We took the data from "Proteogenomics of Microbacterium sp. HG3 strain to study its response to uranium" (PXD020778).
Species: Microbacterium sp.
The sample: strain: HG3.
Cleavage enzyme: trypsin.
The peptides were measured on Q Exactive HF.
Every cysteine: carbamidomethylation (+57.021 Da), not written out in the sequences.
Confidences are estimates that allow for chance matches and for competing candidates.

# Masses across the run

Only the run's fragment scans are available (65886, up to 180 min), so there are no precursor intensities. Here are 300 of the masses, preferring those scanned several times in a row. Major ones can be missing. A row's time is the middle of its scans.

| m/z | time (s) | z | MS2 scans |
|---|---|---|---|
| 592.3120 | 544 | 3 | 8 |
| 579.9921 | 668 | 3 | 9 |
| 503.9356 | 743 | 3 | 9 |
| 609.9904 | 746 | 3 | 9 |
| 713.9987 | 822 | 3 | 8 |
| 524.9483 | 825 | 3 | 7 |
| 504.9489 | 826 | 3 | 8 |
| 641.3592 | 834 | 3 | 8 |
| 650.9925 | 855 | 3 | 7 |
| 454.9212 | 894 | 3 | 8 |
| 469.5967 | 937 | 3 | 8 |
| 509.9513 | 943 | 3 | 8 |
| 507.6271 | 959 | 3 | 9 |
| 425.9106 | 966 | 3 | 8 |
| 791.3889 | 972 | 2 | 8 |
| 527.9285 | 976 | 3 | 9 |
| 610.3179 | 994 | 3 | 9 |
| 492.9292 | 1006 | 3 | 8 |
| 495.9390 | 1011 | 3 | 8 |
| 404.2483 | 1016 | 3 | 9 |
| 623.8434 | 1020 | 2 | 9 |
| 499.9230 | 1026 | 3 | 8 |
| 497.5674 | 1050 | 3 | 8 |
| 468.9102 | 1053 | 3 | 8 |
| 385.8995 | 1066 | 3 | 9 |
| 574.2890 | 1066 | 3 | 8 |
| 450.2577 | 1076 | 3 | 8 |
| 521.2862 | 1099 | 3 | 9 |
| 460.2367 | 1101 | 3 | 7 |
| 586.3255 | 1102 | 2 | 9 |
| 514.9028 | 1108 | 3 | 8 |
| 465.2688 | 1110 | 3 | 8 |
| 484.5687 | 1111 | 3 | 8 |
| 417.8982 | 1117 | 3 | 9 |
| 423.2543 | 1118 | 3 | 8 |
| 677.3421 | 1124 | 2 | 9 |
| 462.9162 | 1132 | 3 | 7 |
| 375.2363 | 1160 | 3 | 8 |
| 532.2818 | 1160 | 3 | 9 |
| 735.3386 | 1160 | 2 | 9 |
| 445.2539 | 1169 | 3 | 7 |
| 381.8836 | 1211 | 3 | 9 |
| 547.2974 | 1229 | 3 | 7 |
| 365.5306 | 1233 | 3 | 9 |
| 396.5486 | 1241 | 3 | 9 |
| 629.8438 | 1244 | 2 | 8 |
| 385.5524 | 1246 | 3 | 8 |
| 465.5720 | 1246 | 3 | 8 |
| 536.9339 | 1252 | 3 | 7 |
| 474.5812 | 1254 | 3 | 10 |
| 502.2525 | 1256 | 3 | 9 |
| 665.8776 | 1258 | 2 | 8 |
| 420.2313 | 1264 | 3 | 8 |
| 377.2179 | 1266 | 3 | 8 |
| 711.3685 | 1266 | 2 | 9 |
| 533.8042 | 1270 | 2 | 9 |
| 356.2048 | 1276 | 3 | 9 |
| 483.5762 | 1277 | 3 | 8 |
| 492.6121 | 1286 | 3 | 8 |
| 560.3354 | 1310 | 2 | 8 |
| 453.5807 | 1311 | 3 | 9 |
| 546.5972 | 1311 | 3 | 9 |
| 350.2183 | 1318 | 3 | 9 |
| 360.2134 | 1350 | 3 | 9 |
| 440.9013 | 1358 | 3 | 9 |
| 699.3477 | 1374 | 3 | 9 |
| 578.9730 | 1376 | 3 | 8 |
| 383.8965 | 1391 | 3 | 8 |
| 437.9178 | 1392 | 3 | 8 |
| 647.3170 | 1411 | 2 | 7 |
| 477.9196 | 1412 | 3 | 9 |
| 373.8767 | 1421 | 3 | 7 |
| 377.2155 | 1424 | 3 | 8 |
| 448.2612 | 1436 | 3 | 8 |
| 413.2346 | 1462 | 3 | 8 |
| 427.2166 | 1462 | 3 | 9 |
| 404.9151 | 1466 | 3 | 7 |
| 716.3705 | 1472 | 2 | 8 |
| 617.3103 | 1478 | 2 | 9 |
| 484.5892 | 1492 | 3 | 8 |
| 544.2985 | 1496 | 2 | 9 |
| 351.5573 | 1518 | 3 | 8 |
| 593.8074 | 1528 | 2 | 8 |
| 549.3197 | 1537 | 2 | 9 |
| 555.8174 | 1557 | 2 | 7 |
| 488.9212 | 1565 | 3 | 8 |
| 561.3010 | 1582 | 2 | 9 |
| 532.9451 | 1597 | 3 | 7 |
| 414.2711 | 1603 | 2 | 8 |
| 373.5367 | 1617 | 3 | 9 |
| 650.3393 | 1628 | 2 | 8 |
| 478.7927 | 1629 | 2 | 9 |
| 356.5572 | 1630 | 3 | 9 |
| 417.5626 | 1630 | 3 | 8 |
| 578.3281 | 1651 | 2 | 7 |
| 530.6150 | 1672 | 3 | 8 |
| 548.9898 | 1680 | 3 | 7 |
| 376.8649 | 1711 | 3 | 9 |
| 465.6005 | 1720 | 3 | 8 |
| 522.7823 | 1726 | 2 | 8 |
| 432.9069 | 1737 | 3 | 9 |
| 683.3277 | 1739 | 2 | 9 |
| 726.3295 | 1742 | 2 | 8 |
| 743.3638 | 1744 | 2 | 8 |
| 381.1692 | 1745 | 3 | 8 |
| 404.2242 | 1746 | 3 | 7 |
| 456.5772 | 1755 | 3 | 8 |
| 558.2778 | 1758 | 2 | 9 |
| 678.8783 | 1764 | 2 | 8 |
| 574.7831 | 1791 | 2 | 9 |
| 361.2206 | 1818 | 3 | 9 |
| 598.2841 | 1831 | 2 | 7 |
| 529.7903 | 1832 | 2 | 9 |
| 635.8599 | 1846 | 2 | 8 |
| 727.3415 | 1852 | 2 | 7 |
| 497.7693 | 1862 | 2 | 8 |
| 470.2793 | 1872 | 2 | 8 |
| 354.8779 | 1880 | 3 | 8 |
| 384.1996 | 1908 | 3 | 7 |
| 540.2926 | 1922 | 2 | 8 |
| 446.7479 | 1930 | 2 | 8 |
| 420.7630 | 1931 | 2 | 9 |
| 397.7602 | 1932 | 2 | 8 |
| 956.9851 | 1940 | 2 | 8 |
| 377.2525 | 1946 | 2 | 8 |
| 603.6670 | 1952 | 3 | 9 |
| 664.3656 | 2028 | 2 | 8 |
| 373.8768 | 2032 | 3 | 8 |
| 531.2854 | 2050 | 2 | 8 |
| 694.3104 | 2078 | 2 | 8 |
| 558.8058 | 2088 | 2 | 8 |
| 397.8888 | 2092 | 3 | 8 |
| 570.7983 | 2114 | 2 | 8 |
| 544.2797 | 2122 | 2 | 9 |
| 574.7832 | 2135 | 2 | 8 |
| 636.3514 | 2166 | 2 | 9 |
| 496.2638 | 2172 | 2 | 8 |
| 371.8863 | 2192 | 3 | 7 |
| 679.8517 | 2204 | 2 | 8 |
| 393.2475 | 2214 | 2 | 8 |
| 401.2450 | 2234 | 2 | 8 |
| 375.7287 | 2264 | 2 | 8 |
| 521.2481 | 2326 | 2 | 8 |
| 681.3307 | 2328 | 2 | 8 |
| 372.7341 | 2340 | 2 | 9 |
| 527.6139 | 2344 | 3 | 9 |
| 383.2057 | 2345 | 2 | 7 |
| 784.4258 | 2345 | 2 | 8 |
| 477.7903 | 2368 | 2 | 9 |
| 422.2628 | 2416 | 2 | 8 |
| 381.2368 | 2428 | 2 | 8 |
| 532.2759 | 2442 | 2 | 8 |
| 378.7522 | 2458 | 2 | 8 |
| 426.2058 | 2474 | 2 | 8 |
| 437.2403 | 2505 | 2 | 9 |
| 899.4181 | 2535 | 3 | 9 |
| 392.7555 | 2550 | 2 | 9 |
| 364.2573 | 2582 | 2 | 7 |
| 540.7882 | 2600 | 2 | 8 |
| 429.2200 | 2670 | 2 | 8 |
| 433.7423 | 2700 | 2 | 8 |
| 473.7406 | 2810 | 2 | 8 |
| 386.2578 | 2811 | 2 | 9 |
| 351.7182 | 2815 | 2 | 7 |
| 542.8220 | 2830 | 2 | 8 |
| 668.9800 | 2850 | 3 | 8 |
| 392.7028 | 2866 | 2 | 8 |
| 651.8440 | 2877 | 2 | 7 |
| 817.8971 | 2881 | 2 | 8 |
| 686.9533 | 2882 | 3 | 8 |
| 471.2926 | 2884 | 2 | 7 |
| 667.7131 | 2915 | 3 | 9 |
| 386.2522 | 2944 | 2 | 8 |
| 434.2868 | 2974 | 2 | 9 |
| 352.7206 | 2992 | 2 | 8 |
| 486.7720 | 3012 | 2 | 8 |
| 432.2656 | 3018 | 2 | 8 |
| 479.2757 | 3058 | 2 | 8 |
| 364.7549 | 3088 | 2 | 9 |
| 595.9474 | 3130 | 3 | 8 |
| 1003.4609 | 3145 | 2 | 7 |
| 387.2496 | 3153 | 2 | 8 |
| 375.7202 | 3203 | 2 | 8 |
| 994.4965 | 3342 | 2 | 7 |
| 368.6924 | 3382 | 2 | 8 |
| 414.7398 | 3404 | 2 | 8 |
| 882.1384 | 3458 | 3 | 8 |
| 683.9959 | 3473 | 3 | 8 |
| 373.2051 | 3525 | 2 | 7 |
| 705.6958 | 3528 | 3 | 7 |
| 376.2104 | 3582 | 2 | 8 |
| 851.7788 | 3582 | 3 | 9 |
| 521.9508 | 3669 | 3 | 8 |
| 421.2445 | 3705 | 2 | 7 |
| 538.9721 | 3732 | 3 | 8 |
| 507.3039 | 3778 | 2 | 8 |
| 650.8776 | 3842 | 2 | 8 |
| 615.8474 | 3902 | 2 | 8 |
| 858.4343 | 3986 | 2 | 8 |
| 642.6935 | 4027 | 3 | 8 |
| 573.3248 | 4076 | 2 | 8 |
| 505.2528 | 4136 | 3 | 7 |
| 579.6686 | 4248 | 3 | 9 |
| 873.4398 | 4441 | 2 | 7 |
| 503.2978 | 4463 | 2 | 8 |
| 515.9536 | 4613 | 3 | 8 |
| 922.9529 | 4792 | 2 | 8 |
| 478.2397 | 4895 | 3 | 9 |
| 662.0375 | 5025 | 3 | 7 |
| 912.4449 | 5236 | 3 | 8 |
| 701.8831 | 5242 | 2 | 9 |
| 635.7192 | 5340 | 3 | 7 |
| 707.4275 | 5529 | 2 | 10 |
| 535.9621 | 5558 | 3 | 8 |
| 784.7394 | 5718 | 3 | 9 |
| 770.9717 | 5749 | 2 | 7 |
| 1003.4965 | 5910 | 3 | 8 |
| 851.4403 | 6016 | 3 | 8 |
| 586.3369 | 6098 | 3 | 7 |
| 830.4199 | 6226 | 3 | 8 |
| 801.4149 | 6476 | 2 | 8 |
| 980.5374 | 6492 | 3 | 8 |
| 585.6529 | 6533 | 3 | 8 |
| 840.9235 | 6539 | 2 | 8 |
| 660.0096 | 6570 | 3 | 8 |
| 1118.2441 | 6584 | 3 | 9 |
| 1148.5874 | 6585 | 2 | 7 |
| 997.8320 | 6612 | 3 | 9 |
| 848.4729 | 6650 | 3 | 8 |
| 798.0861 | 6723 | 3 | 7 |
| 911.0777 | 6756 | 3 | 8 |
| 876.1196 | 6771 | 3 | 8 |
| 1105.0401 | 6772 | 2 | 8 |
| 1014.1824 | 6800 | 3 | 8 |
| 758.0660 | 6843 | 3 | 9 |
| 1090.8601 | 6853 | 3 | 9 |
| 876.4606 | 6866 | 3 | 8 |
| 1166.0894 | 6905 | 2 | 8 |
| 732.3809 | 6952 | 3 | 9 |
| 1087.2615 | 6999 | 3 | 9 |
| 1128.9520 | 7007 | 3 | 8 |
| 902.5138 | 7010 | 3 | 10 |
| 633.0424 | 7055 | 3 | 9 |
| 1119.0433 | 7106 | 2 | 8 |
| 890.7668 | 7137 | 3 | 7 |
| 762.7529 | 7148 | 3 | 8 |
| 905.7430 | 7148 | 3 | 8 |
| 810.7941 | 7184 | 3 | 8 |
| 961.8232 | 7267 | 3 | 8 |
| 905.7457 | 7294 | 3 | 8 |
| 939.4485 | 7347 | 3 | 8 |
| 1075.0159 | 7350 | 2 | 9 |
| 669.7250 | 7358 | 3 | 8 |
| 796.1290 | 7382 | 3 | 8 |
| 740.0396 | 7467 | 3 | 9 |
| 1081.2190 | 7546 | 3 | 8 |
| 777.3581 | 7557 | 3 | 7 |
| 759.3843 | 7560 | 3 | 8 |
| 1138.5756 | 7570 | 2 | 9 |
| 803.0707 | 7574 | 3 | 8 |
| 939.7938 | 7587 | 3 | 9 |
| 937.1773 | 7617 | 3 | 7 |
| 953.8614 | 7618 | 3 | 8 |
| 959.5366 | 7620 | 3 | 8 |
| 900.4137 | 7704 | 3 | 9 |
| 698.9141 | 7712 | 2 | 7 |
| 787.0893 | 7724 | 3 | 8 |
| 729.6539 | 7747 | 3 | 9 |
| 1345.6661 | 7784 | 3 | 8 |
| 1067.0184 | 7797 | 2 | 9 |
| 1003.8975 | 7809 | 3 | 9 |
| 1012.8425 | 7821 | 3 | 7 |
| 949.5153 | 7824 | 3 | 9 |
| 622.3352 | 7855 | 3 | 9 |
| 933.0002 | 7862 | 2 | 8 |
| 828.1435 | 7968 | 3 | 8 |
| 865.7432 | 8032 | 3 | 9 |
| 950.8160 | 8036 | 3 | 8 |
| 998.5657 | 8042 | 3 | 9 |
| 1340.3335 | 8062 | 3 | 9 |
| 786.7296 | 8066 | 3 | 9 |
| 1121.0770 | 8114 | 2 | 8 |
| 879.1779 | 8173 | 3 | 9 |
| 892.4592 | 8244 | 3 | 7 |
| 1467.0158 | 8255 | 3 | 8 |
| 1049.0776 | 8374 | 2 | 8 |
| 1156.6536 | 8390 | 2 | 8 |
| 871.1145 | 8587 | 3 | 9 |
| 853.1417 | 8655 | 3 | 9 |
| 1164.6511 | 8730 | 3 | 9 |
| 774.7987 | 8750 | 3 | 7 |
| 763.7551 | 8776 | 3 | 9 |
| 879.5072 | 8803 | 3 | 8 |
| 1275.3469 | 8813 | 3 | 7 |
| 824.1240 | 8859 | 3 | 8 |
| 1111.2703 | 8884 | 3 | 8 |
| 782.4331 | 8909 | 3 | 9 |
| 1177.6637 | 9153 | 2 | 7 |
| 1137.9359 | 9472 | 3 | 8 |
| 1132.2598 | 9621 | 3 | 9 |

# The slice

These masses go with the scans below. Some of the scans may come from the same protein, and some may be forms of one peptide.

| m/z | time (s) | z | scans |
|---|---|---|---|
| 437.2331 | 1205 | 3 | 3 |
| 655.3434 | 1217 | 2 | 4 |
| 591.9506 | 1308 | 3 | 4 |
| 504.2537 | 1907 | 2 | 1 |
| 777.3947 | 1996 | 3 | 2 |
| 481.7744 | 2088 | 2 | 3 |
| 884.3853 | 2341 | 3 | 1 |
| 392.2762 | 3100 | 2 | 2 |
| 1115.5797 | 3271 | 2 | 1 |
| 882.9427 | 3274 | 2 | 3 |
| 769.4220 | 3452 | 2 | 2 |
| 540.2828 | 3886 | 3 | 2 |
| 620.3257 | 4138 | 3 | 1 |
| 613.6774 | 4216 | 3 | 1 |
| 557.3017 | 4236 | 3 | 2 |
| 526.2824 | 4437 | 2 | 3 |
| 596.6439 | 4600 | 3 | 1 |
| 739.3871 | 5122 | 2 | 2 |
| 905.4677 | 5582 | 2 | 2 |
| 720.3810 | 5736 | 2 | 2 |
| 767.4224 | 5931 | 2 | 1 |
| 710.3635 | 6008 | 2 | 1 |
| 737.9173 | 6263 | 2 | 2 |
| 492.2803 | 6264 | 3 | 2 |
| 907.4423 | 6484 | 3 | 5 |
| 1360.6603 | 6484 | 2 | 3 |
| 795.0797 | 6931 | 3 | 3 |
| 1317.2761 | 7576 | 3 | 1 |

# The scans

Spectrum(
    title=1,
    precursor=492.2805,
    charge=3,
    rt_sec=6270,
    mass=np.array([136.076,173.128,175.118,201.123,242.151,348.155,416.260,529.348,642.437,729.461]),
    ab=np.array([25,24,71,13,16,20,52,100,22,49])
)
Fragment ions: 175.118 = y1, 416.260 = y3, 529.348 = y4, 729.461 = y6, 348.155 = b3, 173.128 = int. LS-CO, 201.123 = int. LS, 242.151 = int. LQ, 136.076 = imm. Y
ID: SPYVDALSLLQLR
P(correct): 99%
Other contenders: -
Protein: Phosphoenolpyruvate carboxylase (ppc, A0A4Y4BB56, Microbacterium maritypicum)

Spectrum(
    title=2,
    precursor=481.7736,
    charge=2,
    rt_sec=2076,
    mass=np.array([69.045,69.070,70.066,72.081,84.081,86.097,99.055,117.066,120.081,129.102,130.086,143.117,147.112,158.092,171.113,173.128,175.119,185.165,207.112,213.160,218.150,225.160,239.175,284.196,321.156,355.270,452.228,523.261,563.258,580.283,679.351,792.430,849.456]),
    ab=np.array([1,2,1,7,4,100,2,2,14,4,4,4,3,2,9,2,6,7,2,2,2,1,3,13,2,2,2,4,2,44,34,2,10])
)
Fragment ions: 175.119 = y1, 452.228 = y3, 523.261 = y4, 580.283 = y5, 679.351 = y6, 792.430 = y7, 849.456 = y8, 171.113 = b2, 284.196 = b3, 158.092 = y1-NH3, 321.156 = y2-NH3, 563.258 = y5-NH3, 143.117 = a2, 185.165 = int. IV-CO, 213.160 = int. IV, 72.081 = imm. V, 86.097 = imm. L/I
ID: LGIVGANYR
P(correct): 99%
Other contenders: -
Protein: Carbonic anhydrase (NMQ05_12100, A0ACD4B2T9, Microbacterium maritypicum)

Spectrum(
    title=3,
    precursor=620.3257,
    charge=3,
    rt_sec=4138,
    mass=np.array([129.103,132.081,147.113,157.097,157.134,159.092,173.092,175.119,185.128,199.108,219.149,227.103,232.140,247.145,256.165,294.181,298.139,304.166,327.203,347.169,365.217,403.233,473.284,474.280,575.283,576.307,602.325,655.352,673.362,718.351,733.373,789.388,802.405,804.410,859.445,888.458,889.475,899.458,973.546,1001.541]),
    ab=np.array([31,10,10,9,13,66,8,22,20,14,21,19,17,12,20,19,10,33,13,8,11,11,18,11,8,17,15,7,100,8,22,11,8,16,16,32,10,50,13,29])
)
Fragment ions: 175.119 = y1, 473.284 = y4, 602.325 = y5, 673.362 = y6, 802.405 = y7, 899.458 = y8, 157.097 = b2, 304.166 = b3, 403.233 = b4, 655.352 = y6-H2O, 129.103 = a2, 256.165 = int. LAA, 298.139 = int. PEA
ID: GVFVLAATSNPEAEGLQR
P(correct): 99%
Other contenders: -
Likely interfering peptide: LADRFDAVIWPTATQR (3+), giving 185.128 = b2, 576.307 = y5, 718.351 = b6, 789.388 = b7, 859.445 = y7, 888.458 = b8, 1001.541 = b9

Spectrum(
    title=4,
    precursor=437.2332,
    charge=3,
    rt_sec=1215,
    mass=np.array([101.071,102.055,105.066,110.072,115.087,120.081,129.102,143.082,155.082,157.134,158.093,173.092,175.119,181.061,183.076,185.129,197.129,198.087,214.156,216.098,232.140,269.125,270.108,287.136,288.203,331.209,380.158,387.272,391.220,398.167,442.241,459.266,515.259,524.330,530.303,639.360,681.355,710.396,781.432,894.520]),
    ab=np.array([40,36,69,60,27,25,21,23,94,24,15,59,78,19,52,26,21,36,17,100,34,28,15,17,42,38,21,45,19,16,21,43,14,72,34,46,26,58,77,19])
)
Fragment ions: 175.119 = y1, 288.203 = y2, 387.272 = y3, 524.330 = y4, 639.360 = y5, 710.396 = y6, 781.432 = y7, 391.220 = y7++, 894.520 = y8, 158.093 = y1-NH3, 183.076 = b2-H2O, 270.108 = b3-H2O, 398.167 = b4-H2O, 102.055 = a1, 173.092 = a2, 115.087 = int. AA-CO, 143.082 = int. AA, 157.134 = int. IA-CO, 185.129 = int. IA, 198.087 = int. SQ-H2O, 216.098 = int. SQ, 269.125 = int. ASQ-H2O, 287.136 = int. ASQ, 101.071 = imm. Q, 110.072 = imm. H
ID: EASQIAADHVLR
P(correct): 99%
Other contenders: -
Protein: Phosphoenolpyruvate carboxylase (ppc, A0A4Y4BB56, Microbacterium maritypicum)

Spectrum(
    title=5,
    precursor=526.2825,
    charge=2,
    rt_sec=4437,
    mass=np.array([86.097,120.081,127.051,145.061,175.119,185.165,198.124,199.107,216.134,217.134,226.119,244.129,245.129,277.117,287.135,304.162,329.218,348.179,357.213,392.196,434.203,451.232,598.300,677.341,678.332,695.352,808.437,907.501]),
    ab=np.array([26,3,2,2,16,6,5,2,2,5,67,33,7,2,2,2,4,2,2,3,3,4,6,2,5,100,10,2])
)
Fragment ions: 175.119 = y1, 304.162 = y2, 451.232 = y3, 598.300 = y4, 695.352 = y5, 348.179 = y5++, 808.437 = y6, 907.501 = y7, 145.061 = b2, 244.129 = b3, 357.213 = b4, 287.135 = y2-NH3, 434.203 = y3-NH3, 677.341 = y5-H2O, 678.332 = y5-NH3, 127.051 = b2-H2O, 226.119 = b3-H2O, 216.134 = a3, 329.218 = a4, 217.134 = int. PF-CO, 245.129 = int. PF, 277.117 = int. FE, 392.196 = int. PFF, 86.097 = imm. L/I, 120.081 = imm. F
ID: GSVIPFFER
P(correct): 99%
Other contenders: -

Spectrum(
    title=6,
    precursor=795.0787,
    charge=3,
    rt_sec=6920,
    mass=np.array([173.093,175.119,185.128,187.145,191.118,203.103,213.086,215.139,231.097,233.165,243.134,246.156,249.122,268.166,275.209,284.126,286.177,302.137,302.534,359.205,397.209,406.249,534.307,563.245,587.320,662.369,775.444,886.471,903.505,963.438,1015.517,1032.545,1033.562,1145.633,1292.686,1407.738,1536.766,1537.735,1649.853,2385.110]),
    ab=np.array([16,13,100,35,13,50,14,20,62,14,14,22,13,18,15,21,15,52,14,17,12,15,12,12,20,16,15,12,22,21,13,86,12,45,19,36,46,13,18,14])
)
Fragment ions: 275.209 = y2, 406.249 = y3, 534.307 = y4, 662.369 = y5, 775.444 = y6, 903.505 = y7, 1032.545 = y8, 1145.633 = y9, 1292.686 = y10, 1407.738 = y11, 1536.766 = y12, 1649.853 = y13, 185.128 = b2, 286.177 = b3, 886.471 = y7-NH3, 1015.517 = y8-NH3, 268.166 = b3-H2O, 397.209 = b4-H2O, 173.093 = int. AT, 187.145 = int. TL-CO, 203.103 = int. TE-CO, 213.086 = int. TE-H2O, 215.139 = int. TL, 231.097 = int. TE, 243.134 = int. LE, 249.122 = int. FT, 284.126 = int. ATE-H2O, 302.137 = int. ATE
ID: LATEAFTLEDFLEQLQQMKK
P(correct): 99%
Other contenders: -

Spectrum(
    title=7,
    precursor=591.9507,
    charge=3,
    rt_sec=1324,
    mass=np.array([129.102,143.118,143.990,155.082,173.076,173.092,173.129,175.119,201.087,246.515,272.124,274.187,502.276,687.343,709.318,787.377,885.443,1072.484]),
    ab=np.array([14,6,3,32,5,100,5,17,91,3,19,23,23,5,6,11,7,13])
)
Fragment ions: 175.119 = y1, 502.276 = y4, 687.343 = y12++, 787.377 = y14++, 201.087 = b2, 272.124 = b3, 173.092 = a2
ID: AEAEADAERITDQAQR
P(correct): 90%
Other contenders: -

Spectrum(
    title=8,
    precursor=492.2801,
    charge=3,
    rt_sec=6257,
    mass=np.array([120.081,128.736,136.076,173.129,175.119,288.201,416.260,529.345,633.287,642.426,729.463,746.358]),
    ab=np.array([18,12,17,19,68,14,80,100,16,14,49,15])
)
Same precursor as scan 1 and at about the same time. Shared peaks include that scan's y1, y3, y4 and y6.
Fragment ions: 175.119 = y1, 288.201 = y2, 416.260 = y3, 529.345 = y4, 642.426 = y5, 729.463 = y6, 633.287 = b6, 746.358 = b7, 136.076 = imm. Y
ID: SPYVDALSLLQLR
P(correct): 99%
Other contenders: -
Protein: Phosphoenolpyruvate carboxylase (ppc, A0A4Y4BB56, Microbacterium maritypicum)

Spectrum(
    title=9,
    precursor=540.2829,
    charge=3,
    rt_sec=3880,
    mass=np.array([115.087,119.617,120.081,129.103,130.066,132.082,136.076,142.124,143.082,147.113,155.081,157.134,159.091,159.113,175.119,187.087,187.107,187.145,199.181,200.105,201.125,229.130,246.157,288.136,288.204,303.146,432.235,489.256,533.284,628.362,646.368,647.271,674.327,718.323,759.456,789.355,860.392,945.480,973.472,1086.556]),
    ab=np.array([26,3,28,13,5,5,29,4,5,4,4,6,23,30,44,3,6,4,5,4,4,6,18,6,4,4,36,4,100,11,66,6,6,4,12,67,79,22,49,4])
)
Fragment ions: 175.119 = y1, 246.157 = y2, 432.235 = y3, 533.284 = y4, 646.368 = y5, 759.456 = y6, 143.082 = b2, 674.327 = b6, 789.355 = b7, 860.392 = b8, 973.472 = b9, 1086.556 = b10, 229.130 = y2-NH3, 628.362 = y5-H2O, 288.136 = b3-H2O, 115.087 = a2, 945.480 = a9, 136.076 = imm. Y, 159.091 = imm. W
ID: AAYRPDDALLTWAR
P(correct): 99%
Other contenders: -

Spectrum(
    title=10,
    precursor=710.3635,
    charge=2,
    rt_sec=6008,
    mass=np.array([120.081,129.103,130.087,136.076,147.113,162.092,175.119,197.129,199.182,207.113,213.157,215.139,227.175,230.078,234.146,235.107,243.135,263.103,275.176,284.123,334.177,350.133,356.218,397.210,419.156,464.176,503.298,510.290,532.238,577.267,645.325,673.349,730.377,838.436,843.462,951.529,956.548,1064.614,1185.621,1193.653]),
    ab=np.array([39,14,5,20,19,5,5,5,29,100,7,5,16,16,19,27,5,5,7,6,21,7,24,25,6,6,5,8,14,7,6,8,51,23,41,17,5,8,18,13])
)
Fragment ions: 147.113 = y1, 234.146 = y2, 397.210 = y3, 510.290 = y4, 673.349 = y5, 730.377 = y6, 843.462 = y7, 956.548 = y8, 1185.621 = y10, 235.107 = b2, 350.133 = b3, 464.176 = b4, 577.267 = b5, 129.103 = y1-H2O, 130.087 = y1-NH3, 207.113 = a2, 230.078 = int. DN, 263.103 = int. FD, 334.177 = int. LGY, 120.081 = imm. F, 136.076 = imm. Y
ID: SFDNLLGYLYSK
P(correct): 99%
Other contenders: -
Protein: Uncharacterized protein (NMQ05_18125, A0ACD4B5Y6, Microbacterium maritypicum)
Likely interfering peptide: LIELLTSFGASIR (2+), giving 175.119 = y1, 227.175 = b2, 356.218 = b3, 838.436 = y8, 951.529 = y9, 1064.614 = y10, 1193.653 = y11

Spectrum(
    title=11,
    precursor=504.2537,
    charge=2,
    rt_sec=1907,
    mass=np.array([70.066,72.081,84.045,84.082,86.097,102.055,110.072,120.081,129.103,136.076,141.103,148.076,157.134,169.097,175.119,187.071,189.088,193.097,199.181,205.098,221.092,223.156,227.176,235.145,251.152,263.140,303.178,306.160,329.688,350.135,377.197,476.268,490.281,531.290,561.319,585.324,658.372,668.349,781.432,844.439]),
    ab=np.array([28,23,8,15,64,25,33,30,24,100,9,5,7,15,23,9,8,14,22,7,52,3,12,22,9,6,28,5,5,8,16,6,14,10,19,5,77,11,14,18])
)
Fragment ions: 175.119 = y1, 306.160 = y2, 377.197 = y3, 490.281 = y4, 561.319 = y5, 658.372 = y6, 329.688 = y6++, 844.439 = y8, 221.092 = b2, 350.135 = b3, 193.097 = a2, 141.103 = int. PA-CO, 169.097 = int. PA, 187.071 = int. GE, 70.066 = imm. P, 84.045 = imm. E-H2O, 86.097 = imm. L/I, 102.055 = imm. E, 136.076 = imm. Y
ID: YGEPAIAMR
P(correct): 99%
Other contenders: -
Protein: Phosphoenolpyruvate carboxylase (ppc, A0A4Y4BB56, Microbacterium maritypicum)

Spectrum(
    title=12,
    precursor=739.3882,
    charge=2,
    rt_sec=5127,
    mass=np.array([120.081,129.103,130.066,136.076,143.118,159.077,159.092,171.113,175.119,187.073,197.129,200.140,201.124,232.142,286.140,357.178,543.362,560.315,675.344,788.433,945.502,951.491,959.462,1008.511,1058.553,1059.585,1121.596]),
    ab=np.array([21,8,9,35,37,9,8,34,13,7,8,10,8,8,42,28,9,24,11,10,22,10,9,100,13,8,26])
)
Fragment ions: 175.119 = y1, 560.315 = y5, 675.344 = y6, 788.433 = y7, 951.491 = y8, 1008.511 = y9, 1121.596 = y10, 171.113 = b2, 286.140 = b3, 357.178 = b4, 143.118 = a2, 159.077 = int. DA-CO, 187.073 = int. DA, 201.124 = int. SL, 136.076 = imm. Y
ID: GLDALGYLDANSLR
P(correct): 99%
Other contenders: -

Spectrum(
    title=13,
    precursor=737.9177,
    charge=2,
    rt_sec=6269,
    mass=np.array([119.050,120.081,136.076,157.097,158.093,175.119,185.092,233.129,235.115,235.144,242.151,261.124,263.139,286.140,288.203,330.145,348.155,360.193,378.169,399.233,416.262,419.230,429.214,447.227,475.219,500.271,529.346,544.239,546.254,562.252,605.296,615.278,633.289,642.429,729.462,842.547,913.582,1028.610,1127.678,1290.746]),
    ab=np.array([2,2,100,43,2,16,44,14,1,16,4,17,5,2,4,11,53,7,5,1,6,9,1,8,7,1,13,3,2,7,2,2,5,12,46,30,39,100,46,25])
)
Same neutral mass as scan 1, in a different charge state and at about the same time. Shared peaks include scan 1's b3, y1, y3, y4 and y6.
Fragment ions: 175.119 = y1, 288.203 = y2, 416.262 = y3, 529.346 = y4, 642.429 = y5, 729.462 = y6, 842.547 = y7, 913.582 = y8, 1028.610 = y9, 1127.678 = y10, 1290.746 = y11, 185.092 = b2, 348.155 = b3, 447.227 = b4, 562.252 = b5, 633.289 = b6, 158.093 = y1-NH3, 399.233 = y3-NH3, 330.145 = b3-H2O, 429.214 = b4-H2O, 544.239 = b5-H2O, 615.278 = b6-H2O, 157.097 = a2, 419.230 = a4, 605.296 = a6, 233.129 = int. PY-CO, 235.144 = int. YV-CO, 242.151 = int. LQ, 261.124 = int. PY, 263.139 = int. YV, 286.140 = int. VDA, 360.193 = int. PYV, 378.169 = int. YVD, 475.219 = int. PYVD, 546.254 = int. PYVDA, 136.076 = imm. Y
ID: SPYVDALSLLQLR
P(correct): 99%
Other contenders: -
Protein: Phosphoenolpyruvate carboxylase (ppc, A0A4Y4BB56, Microbacterium maritypicum)

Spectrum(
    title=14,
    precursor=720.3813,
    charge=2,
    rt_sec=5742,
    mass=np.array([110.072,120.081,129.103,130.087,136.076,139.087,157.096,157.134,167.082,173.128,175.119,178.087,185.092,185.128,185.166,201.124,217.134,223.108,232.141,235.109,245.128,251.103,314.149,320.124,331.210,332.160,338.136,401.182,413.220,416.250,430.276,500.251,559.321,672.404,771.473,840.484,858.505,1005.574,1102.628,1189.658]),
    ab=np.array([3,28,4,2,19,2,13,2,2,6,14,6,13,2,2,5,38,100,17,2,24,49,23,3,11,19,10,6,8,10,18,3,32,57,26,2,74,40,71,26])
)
Fragment ions: 175.119 = y1, 232.141 = y2, 331.210 = y3, 430.276 = y4, 559.321 = y5, 672.404 = y6, 771.473 = y7, 858.505 = y8, 1005.574 = y9, 1102.628 = y10, 1189.658 = y11, 251.103 = b2, 338.136 = b3, 320.124 = b3-H2O, 223.108 = a2, 129.103 = int. VG-CO, 157.096 = int. VG, 167.082 = int. SP-H2O, 185.092 = int. SP, 217.134 = int. PF-CO, 235.109 = int. FS, 245.128 = int. PF, 314.149 = int. SPF-H2O, 332.160 = int. SPF, 120.081 = imm. F, 136.076 = imm. Y
ID: SYSPFSVLEVVGR
P(correct): 99%
Other contenders: -

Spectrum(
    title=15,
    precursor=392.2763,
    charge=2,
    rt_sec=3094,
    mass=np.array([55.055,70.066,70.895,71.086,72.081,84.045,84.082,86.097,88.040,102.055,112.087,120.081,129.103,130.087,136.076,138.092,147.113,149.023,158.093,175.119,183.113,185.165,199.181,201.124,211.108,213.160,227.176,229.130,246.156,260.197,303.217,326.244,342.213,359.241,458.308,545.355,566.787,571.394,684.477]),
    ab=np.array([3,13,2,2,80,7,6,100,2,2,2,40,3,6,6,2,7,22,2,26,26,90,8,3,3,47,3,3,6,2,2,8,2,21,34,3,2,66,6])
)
Fragment ions: 175.119 = y1, 246.156 = y2, 359.241 = y3, 458.308 = y4, 571.394 = y5, 684.477 = y6, 213.160 = b2, 326.244 = b3, 158.093 = y1-NH3, 229.130 = y2-NH3, 342.213 = y3-NH3, 185.165 = a2, 199.181 = int. LL-CO, 227.176 = int. LL, 72.081 = imm. V, 86.097 = imm. L/I, 112.087 = imm. R-NH3
ID: VLLVLAR
P(correct): 99%
Other contenders: -
Protein: Phosphoenolpyruvate carboxylase (ppc, A0A4Y4BB56, Microbacterium maritypicum)

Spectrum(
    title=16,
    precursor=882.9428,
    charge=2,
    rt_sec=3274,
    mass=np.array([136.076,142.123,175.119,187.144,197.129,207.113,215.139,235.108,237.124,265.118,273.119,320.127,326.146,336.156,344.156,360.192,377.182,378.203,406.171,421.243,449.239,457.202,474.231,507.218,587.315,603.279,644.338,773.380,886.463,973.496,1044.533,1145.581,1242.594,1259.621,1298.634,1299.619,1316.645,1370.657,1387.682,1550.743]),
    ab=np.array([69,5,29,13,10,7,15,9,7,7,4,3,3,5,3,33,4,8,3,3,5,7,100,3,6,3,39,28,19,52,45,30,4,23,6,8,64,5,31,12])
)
Fragment ions: 175.119 = y1, 377.182 = y3, 474.231 = y4, 587.315 = y5, 644.338 = y6, 773.380 = y7, 886.463 = y8, 973.496 = y9, 1044.533 = y10, 1145.581 = y11, 1259.621 = y12, 1316.645 = y13, 1387.682 = y14, 1550.743 = y15, 215.139 = b2, 378.203 = b3, 449.239 = b4, 273.119 = y2-NH3, 457.202 = y4-NH3, 1242.594 = y12-NH3, 1298.634 = y13-H2O, 1299.619 = y13-NH3, 1370.657 = y14-NH3, 197.129 = b2-H2O, 360.192 = b3-H2O, 603.279 = b6-NH3, 187.144 = a2, 421.243 = a4, 207.113 = int. YA-CO, 235.108 = int. YA, 237.124 = int. TY-CO, 265.118 = int. TY, 336.156 = int. TYA, 344.156 = int. AGNT, 406.171 = int. YAGN, 136.076 = imm. Y
ID: LTYAGNTASLEGLPSDR
P(correct): 99%
Other contenders: -

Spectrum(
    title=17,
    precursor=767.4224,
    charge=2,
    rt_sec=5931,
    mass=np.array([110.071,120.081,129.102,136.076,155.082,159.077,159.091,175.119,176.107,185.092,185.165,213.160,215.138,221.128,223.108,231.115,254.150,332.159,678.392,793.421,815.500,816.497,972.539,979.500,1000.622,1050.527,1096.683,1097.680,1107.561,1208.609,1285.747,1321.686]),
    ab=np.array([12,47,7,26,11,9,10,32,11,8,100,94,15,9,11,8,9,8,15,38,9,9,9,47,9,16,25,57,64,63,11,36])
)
Fragment ions: 175.119 = y1, 678.392 = y6, 793.421 = y7, 979.500 = y8, 1050.527 = y9, 1107.561 = y10, 1208.609 = y11, 1321.686 = y12, 213.160 = b2, 185.165 = a2, 159.077 = int. TG, 215.138 = int. LT, 120.081 = imm. F, 159.091 = imm. W
ID: VILTGAWDTAALFR
P(correct): 99%
Other contenders: -
Protein: L-glutamate gamma-semialdehyde dehydrogenase (F6W70_01720, A0AAD3ZYZ9, Microbacterium maritypicum)

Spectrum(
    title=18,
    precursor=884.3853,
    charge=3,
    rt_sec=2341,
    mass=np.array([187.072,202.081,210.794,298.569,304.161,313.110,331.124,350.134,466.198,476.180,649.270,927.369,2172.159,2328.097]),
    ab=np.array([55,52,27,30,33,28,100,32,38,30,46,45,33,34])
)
Fragment ions: 304.161 = y2, 649.270 = y5, 927.369 = y7, 202.081 = b3, 331.124 = b4, 313.110 = b4-H2O, 476.180 = b5-H2O, 187.072 = int. GE, 350.134 = int. GEY
ID: SGGEYSDQPLQPPRPDYDESEER
P(correct): 60%
Other contenders: -

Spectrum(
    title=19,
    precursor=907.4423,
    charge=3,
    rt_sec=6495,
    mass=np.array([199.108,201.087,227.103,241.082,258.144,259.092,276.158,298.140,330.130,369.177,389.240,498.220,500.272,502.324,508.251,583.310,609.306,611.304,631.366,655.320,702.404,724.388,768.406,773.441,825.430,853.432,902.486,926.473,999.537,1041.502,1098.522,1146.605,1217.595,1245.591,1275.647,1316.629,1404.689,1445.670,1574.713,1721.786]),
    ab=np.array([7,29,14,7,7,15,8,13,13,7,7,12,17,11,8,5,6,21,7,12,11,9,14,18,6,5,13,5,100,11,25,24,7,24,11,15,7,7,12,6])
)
Fragment ions: 276.158 = y2, 389.240 = y3, 502.324 = y4, 631.366 = y5, 702.404 = y6, 773.441 = y7, 902.486 = y8, 999.537 = y9, 500.272 = y9++, 1146.605 = y10, 1275.647 = y11, 1404.689 = y12, 201.087 = b2, 508.251 = b5, 655.320 = b6, 768.406 = b7, 825.430 = b8, 926.473 = b9, 1041.502 = b10, 1098.522 = b11, 1245.591 = b12, 1316.629 = b13, 1445.670 = b14, 1574.713 = b15, 1721.786 = b16, 258.144 = y2-H2O, 1217.595 = a12, 199.108 = int. PE-CO, 227.103 = int. PE, 241.082 = int. EE-H2O, 259.092 = int. EE, 298.140 = int. PEA, 330.130 = int. AEE, 369.177 = int. PEAA, 498.220 = int. PEAAE, 611.304 = int. PEAAEL
ID: AEGLHFLGTDGFAEEFPEAAELIEK
P(correct): 99%
Other contenders: -

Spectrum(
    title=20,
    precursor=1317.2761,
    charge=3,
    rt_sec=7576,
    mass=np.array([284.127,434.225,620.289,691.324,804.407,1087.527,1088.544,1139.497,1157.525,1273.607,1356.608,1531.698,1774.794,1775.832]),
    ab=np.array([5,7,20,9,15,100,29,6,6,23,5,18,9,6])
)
Fragment ions: 1273.607 = y13, 1087.527 = b10, 284.127 = int. DAP
ID: SDLDAPVFLESDDEWLQRM(ox)LGQDDASDGVALPASDR
P(correct): 55%
Other contenders: -
Protein: L-glutamate gamma-semialdehyde dehydrogenase (F6W70_01720, A0AAD3ZYZ9, Microbacterium maritypicum), if the peptide is right

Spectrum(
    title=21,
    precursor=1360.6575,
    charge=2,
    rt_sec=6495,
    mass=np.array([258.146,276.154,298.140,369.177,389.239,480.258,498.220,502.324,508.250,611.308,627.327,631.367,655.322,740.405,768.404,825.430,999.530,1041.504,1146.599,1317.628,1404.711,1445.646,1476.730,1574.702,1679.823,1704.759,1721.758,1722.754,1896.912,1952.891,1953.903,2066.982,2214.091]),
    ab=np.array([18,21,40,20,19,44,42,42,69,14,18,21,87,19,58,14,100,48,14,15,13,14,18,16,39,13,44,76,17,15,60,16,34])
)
Same neutral mass as scan 19, in a different charge state and at about the same time. The peaks in common include scan 19's b16, y2, y3, y4, y5, y9, y10 and y12.
Fragment ions: 276.154 = y2, 389.239 = y3, 502.324 = y4, 631.367 = y5, 999.530 = y9, 1146.599 = y10, 1404.711 = y12, 1679.823 = y15, 1952.891 = y18, 508.250 = b5, 655.322 = b6, 768.404 = b7, 825.430 = b8, 1041.504 = b10, 1445.646 = b14, 1574.702 = b15, 1721.758 = b16, 258.146 = y2-H2O, 480.258 = a5, 627.327 = a6, 740.405 = a7, 298.140 = int. PEA, 369.177 = int. PEAA, 498.220 = int. PEAAE, 611.308 = int. PEAAEL, 1722.754 = b16 M+1
ID: AEGLHFLGTDGFAEEFPEAAELIEK
P(correct): 99%
Other contenders: -

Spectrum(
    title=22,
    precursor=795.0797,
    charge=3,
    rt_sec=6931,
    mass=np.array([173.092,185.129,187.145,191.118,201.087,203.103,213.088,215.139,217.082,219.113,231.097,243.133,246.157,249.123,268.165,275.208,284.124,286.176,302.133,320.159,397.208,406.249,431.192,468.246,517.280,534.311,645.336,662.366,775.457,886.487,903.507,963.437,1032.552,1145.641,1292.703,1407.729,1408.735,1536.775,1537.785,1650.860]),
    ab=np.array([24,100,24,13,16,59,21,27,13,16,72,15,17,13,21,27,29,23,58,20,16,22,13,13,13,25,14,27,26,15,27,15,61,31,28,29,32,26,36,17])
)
Same precursor as scan 6 and at about the same time. Recurring here: scan 6's y5, y6, y7, y8, y9, y10, y11 and y12.
Fragment ions: 275.208 = y2, 406.249 = y3, 534.311 = y4, 662.366 = y5, 775.457 = y6, 903.507 = y7, 1032.552 = y8, 1145.641 = y9, 1292.703 = y10, 1407.729 = y11, 1536.775 = y12, 185.129 = b2, 286.176 = b3, 517.280 = y4-NH3, 645.336 = y5-NH3, 886.487 = y7-NH3, 268.165 = b3-H2O, 397.208 = b4-H2O, 468.246 = b5-H2O, 173.092 = int. AT, 187.145 = int. TL-CO, 191.118 = int. AF-CO, 201.087 = int. EA, 203.103 = int. TE-CO, 213.088 = int. TE-H2O, 215.139 = int. TL, 219.113 = int. AF, 231.097 = int. TE, 243.133 = int. LE, 249.123 = int. FT, 284.124 = int. ATE-H2O, 302.133 = int. ATE, 320.159 = int. AFT, 1408.735 = y11 M+1, 1537.785 = y12 M+1
ID: LATEAFTLEDFLEQLQQMKK
P(correct): 99%
Other contenders: -

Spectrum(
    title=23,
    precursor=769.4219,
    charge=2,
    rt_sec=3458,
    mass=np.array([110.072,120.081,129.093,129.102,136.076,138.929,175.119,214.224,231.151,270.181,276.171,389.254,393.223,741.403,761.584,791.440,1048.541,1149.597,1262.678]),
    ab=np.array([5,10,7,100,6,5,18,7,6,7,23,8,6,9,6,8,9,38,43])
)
Fragment ions: 175.119 = y1, 393.223 = y3, 791.440 = y7, 1048.541 = y9, 1149.597 = y10, 1262.678 = y11, 276.171 = b2, 389.254 = b3, 120.081 = imm. F
ID: FKLTEQGEVIFAR
P(correct): 99%
Other contenders: -
Protein: Phosphoenolpyruvate carboxylase (ppc, A0A4Y4BB56, Microbacterium maritypicum)

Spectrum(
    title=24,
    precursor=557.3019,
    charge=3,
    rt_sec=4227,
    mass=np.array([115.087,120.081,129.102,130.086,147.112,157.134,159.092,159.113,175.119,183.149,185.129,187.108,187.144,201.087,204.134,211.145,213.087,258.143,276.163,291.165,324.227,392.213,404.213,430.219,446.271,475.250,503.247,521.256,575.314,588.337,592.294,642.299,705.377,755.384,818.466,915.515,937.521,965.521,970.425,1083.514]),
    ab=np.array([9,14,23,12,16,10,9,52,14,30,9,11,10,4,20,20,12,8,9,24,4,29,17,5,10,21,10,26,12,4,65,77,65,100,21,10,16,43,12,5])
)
Fragment ions: 147.112 = y1, 204.134 = y2, 291.165 = y3, 392.213 = y4, 521.256 = y5, 592.294 = y6, 705.377 = y7, 818.466 = y8, 915.515 = y9, 430.219 = b3, 642.299 = b5, 755.384 = b6, 965.521 = b8, 129.102 = y1-H2O, 130.086 = y1-NH3, 187.108 = y2-NH3, 503.247 = y5-H2O, 937.521 = a8, 157.134 = int. LA-CO, 183.149 = int. LP-CO, 185.129 = int. LA, 201.087 = int. AE, 211.145 = int. LP, 213.087 = int. PD, 324.227 = int. LPL, 159.092 = imm. W
ID: SWRPDLPLLAETSGK
P(correct): 99%
Other contenders: -
Protein: L-glutamate gamma-semialdehyde dehydrogenase (F6W70_01720, A0AAD3ZYZ9, Microbacterium maritypicum)
Likely interfering peptide: SVIAHTMDDLLAGAEK (3+), giving 404.213 = y4, 475.250 = y5, 588.337 = y6, 970.425 = b9, 1083.514 = b10

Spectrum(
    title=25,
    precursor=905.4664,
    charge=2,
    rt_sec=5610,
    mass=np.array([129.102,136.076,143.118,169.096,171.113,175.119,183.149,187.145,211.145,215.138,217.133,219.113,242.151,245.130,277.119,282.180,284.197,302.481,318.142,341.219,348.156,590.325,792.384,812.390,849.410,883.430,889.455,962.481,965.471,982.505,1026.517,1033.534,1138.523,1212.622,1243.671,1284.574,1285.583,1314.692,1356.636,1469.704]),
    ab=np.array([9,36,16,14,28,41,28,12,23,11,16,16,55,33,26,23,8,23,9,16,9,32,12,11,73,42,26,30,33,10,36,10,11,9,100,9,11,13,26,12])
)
Fragment ions: 175.119 = y1, 965.471 = y9, 171.113 = b2, 242.151 = b3, 341.219 = b4, 143.118 = a2, 284.197 = int. IAV
ID: GIAVLAFGDPDISSGSFR isolated at M+1
P(correct): 70%
Other contenders: -
Protein: DNA 3'-5' helicase (F6W70_05610, A0AAD3X425, Microbacterium maritypicum), if the peptide is right

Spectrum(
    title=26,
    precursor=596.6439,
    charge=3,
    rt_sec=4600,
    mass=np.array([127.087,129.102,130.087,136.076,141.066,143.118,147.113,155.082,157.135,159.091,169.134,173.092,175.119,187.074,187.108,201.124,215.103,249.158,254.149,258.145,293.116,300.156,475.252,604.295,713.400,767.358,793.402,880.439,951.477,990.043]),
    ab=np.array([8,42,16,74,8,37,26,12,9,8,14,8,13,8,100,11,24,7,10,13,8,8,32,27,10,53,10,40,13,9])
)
Fragment ions: 147.113 = y1, 475.252 = y4, 604.295 = y5, 767.358 = y6, 880.439 = y7, 951.477 = y8, 215.103 = b2, 129.102 = y1-H2O, 130.087 = y1-NH3, 258.145 = y2-H2O, 187.108 = a2, 127.087 = int. GP-CO, 155.082 = int. GP, 254.149 = int. VGP, 293.116 = int. YE, 136.076 = imm. Y
ID: DVGPVAANLALYEAQEK
P(correct): 90%
Other contenders: -
Protein: Phosphoenolpyruvate carboxylase (ppc, A0A4Y4BB56, Microbacterium maritypicum)

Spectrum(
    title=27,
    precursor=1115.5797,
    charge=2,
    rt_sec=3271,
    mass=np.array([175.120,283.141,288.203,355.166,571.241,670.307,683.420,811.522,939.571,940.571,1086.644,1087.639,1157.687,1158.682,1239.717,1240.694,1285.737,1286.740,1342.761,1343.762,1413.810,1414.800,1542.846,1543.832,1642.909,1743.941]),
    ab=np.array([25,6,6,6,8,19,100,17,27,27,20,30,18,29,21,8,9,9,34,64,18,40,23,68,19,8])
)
Fragment ions: 175.120 = y1, 288.203 = y2, 683.420 = y6, 811.522 = y7, 939.571 = y9, 1086.644 = y10, 1157.687 = y11, 1285.737 = y12, 1342.761 = y13, 1413.810 = y14, 1542.846 = y15, 571.241 = b6-H2O, 670.307 = b7-H2O, 283.141 = int. PGQ, 940.571 = y9 M+1, 1286.740 = y12 M+1
ID: GVDSETVEAGQAFGAKPGQILR
P(correct): 99%
Other contenders: -

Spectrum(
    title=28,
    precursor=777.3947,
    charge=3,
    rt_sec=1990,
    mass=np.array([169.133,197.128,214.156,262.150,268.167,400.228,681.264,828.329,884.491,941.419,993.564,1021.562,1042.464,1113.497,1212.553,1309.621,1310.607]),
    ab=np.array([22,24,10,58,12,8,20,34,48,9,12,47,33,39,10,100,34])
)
Fragment ions: 262.150 = y2, 681.264 = y6, 828.329 = y7, 941.419 = y8, 1042.464 = y9, 1113.497 = y10, 1212.553 = y11, 1309.621 = y12, 400.228 = b3, 884.491 = b8, 1021.562 = b9, 169.133 = int. PV-CO, 197.128 = int. PV, 268.167 = int. PVA
ID: RKDLTAAQHPVATLFGCSDSR
P(correct): 99%
Other contenders: -
Protein: Carbonic anhydrase (NMQ05_12100, A0ACD4B2T9, Microbacterium maritypicum)

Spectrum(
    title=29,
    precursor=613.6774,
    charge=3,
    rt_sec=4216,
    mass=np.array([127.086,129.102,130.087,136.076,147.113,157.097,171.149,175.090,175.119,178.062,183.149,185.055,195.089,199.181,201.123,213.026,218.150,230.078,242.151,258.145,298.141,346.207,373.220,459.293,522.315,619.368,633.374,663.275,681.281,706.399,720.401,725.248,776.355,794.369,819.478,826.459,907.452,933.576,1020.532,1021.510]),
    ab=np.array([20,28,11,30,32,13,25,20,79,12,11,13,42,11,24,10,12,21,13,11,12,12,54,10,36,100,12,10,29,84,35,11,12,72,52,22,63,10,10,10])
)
Fragment ions: 175.119 = y1, 522.315 = y4, 619.368 = y5, 706.399 = y6, 819.478 = y7, 681.281 = b6, 794.369 = b7, 907.452 = b8, 1020.532 = b9, 663.275 = b6-H2O, 776.355 = b7-H2O, 201.123 = int. LS
ID: EHDIEGIILLSPPLHR
P(correct): 99%
Other contenders: -
Protein: Alpha/beta hydrolase (PWF71_08835, A0AAJ5V9P6, Microbacterium maritypicum)

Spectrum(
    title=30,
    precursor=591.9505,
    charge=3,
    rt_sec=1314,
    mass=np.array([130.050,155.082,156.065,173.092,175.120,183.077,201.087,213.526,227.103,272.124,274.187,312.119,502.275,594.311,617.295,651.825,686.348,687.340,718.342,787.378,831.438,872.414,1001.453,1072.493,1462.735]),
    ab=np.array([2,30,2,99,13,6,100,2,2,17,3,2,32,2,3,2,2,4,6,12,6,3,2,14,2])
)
Same precursor as scan 7 and at about the same time. Shared peaks include that scan's b2, b3, y1, y4, y12++ and y14++.
Fragment ions: 175.120 = y1, 502.275 = y4, 617.295 = y5, 718.342 = y6, 831.438 = y7, 594.311 = y10++, 651.825 = y11++, 687.340 = y12++, 787.378 = y14++, 201.087 = b2, 272.124 = b3, 183.077 = b2-H2O, 173.092 = a2
ID: AEAEADAERITDQAQR
P(correct): 99%
Other contenders: -

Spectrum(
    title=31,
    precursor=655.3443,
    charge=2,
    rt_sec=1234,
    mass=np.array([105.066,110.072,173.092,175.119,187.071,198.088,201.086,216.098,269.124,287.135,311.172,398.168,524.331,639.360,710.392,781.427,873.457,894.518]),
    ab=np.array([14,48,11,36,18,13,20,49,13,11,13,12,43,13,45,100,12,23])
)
The same neutral mass as scan 4, at another charge and at about the same time. Shared peaks include that scan's y1, y4, y5, y6, y7 and y8.
Fragment ions: 175.119 = y1, 524.331 = y4, 639.360 = y5, 710.392 = y6, 781.427 = y7, 894.518 = y8, 201.086 = b2, 398.168 = b4-H2O, 173.092 = a2, 187.071 = int. AD, 198.088 = int. SQ-H2O, 216.098 = int. SQ, 269.124 = int. ASQ-H2O, 287.135 = int. ASQ, 110.072 = imm. H
ID: EASQIAADHVLR
P(correct): 99%
Other contenders: -
Protein: Phosphoenolpyruvate carboxylase (ppc, A0A4Y4BB56, Microbacterium maritypicum)

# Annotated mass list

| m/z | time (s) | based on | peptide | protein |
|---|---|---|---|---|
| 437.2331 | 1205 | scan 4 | EASQIAADHVLR | ppc |
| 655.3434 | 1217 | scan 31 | EASQIAADHVLR | ppc |
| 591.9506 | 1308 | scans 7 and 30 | AEAEADAERITDQAQR | - |
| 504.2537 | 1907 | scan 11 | YGEPAIAMR | ppc |
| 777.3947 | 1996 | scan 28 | RKDLTAAQHPVATLFGCSDSR | Carbonic anhydrase (A0ACD4B2T9) |
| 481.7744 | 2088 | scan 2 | LGIVGANYR | Carbonic anhydrase (A0ACD4B2T9) |
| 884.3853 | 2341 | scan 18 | SGGEYSDQPLQPPRPDYDESEER (uncertain) | - |
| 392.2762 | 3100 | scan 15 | VLLVLAR | ppc |
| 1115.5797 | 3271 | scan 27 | GVDSETVEAGQAFGAKPGQILR | - |
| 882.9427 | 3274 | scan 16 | LTYAGNTASLEGLPSDR | - |
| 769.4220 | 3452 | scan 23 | FKLTEQGEVIFAR | ppc |
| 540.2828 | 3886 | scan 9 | AAYRPDDALLTWAR | - |
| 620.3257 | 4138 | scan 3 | GVFVLAATSNPEAEGLQR | - |
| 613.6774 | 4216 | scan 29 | EHDIEGIILLSPPLHR | Alpha/beta hydrolase (A0AAJ5V9P6) |
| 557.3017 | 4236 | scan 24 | SWRPDLPLLAETSGK | L-glutamate gamma-semialdehyde dehydrogenase (A0AAD3ZYZ9) |
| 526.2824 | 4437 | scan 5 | GSVIPFFER | - |
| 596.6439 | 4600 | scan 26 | DVGPVAANLALYEAQEK | ppc |
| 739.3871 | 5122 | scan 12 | GLDALGYLDANSLR | - |
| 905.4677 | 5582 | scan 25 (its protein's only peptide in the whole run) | GIAVLAFGDPDISSGSFR isolated at M+1 (uncertain) | DNA 3'-5' helicase (A0AAD3X425), if the peptide is right (rests on one peptide) |
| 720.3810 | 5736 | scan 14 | SYSPFSVLEVVGR | - |
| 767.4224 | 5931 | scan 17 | VILTGAWDTAALFR | L-glutamate gamma-semialdehyde dehydrogenase (A0AAD3ZYZ9) |
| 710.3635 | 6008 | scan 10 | SFDNLLGYLYSK | Uncharacterized protein (A0ACD4B5Y6) |
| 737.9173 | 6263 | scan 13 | SPYVDALSLLQLR | ppc |
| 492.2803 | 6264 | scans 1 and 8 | SPYVDALSLLQLR | ppc |
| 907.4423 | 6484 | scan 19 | AEGLHFLGTDGFAEEFPEAAELIEK | - |
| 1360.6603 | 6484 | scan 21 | AEGLHFLGTDGFAEEFPEAAELIEK | - |
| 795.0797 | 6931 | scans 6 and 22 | LATEAFTLEDFLEQLQQMKK | - |
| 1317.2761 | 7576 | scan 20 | SDLDAPVFLESDDEWLQRM(ox)LGQDDASDGVALPASDR (uncertain) | L-glutamate gamma-semialdehyde dehydrogenase (A0AAD3ZYZ9), if the peptide is right |

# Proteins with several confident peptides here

- Scans 1, 4, 8, 11, 13, 15, 23, 26 and 31: 6 peptides of Phosphoenolpyruvate carboxylase (ppc, A0A4Y4BB56, Microbacterium maritypicum). These scans cover residues 296-307, 363-369, 561-577, 622-643 and 845-857 of its 897 residues.
- Scans 2 and 28: 2 peptides of Carbonic anhydrase (NMQ05_12100, A0ACD4B2T9, Microbacterium maritypicum). These scans cover residues 36-56 and 188-196 of its 229 residues.
- Scans 17 and 24: 2 peptides of L-glutamate gamma-semialdehyde dehydrogenase (F6W70_01720, A0AAD3ZYZ9, Microbacterium maritypicum). These scans cover residues 738-766 of its 1216 residues. Scan 20 may belong here too.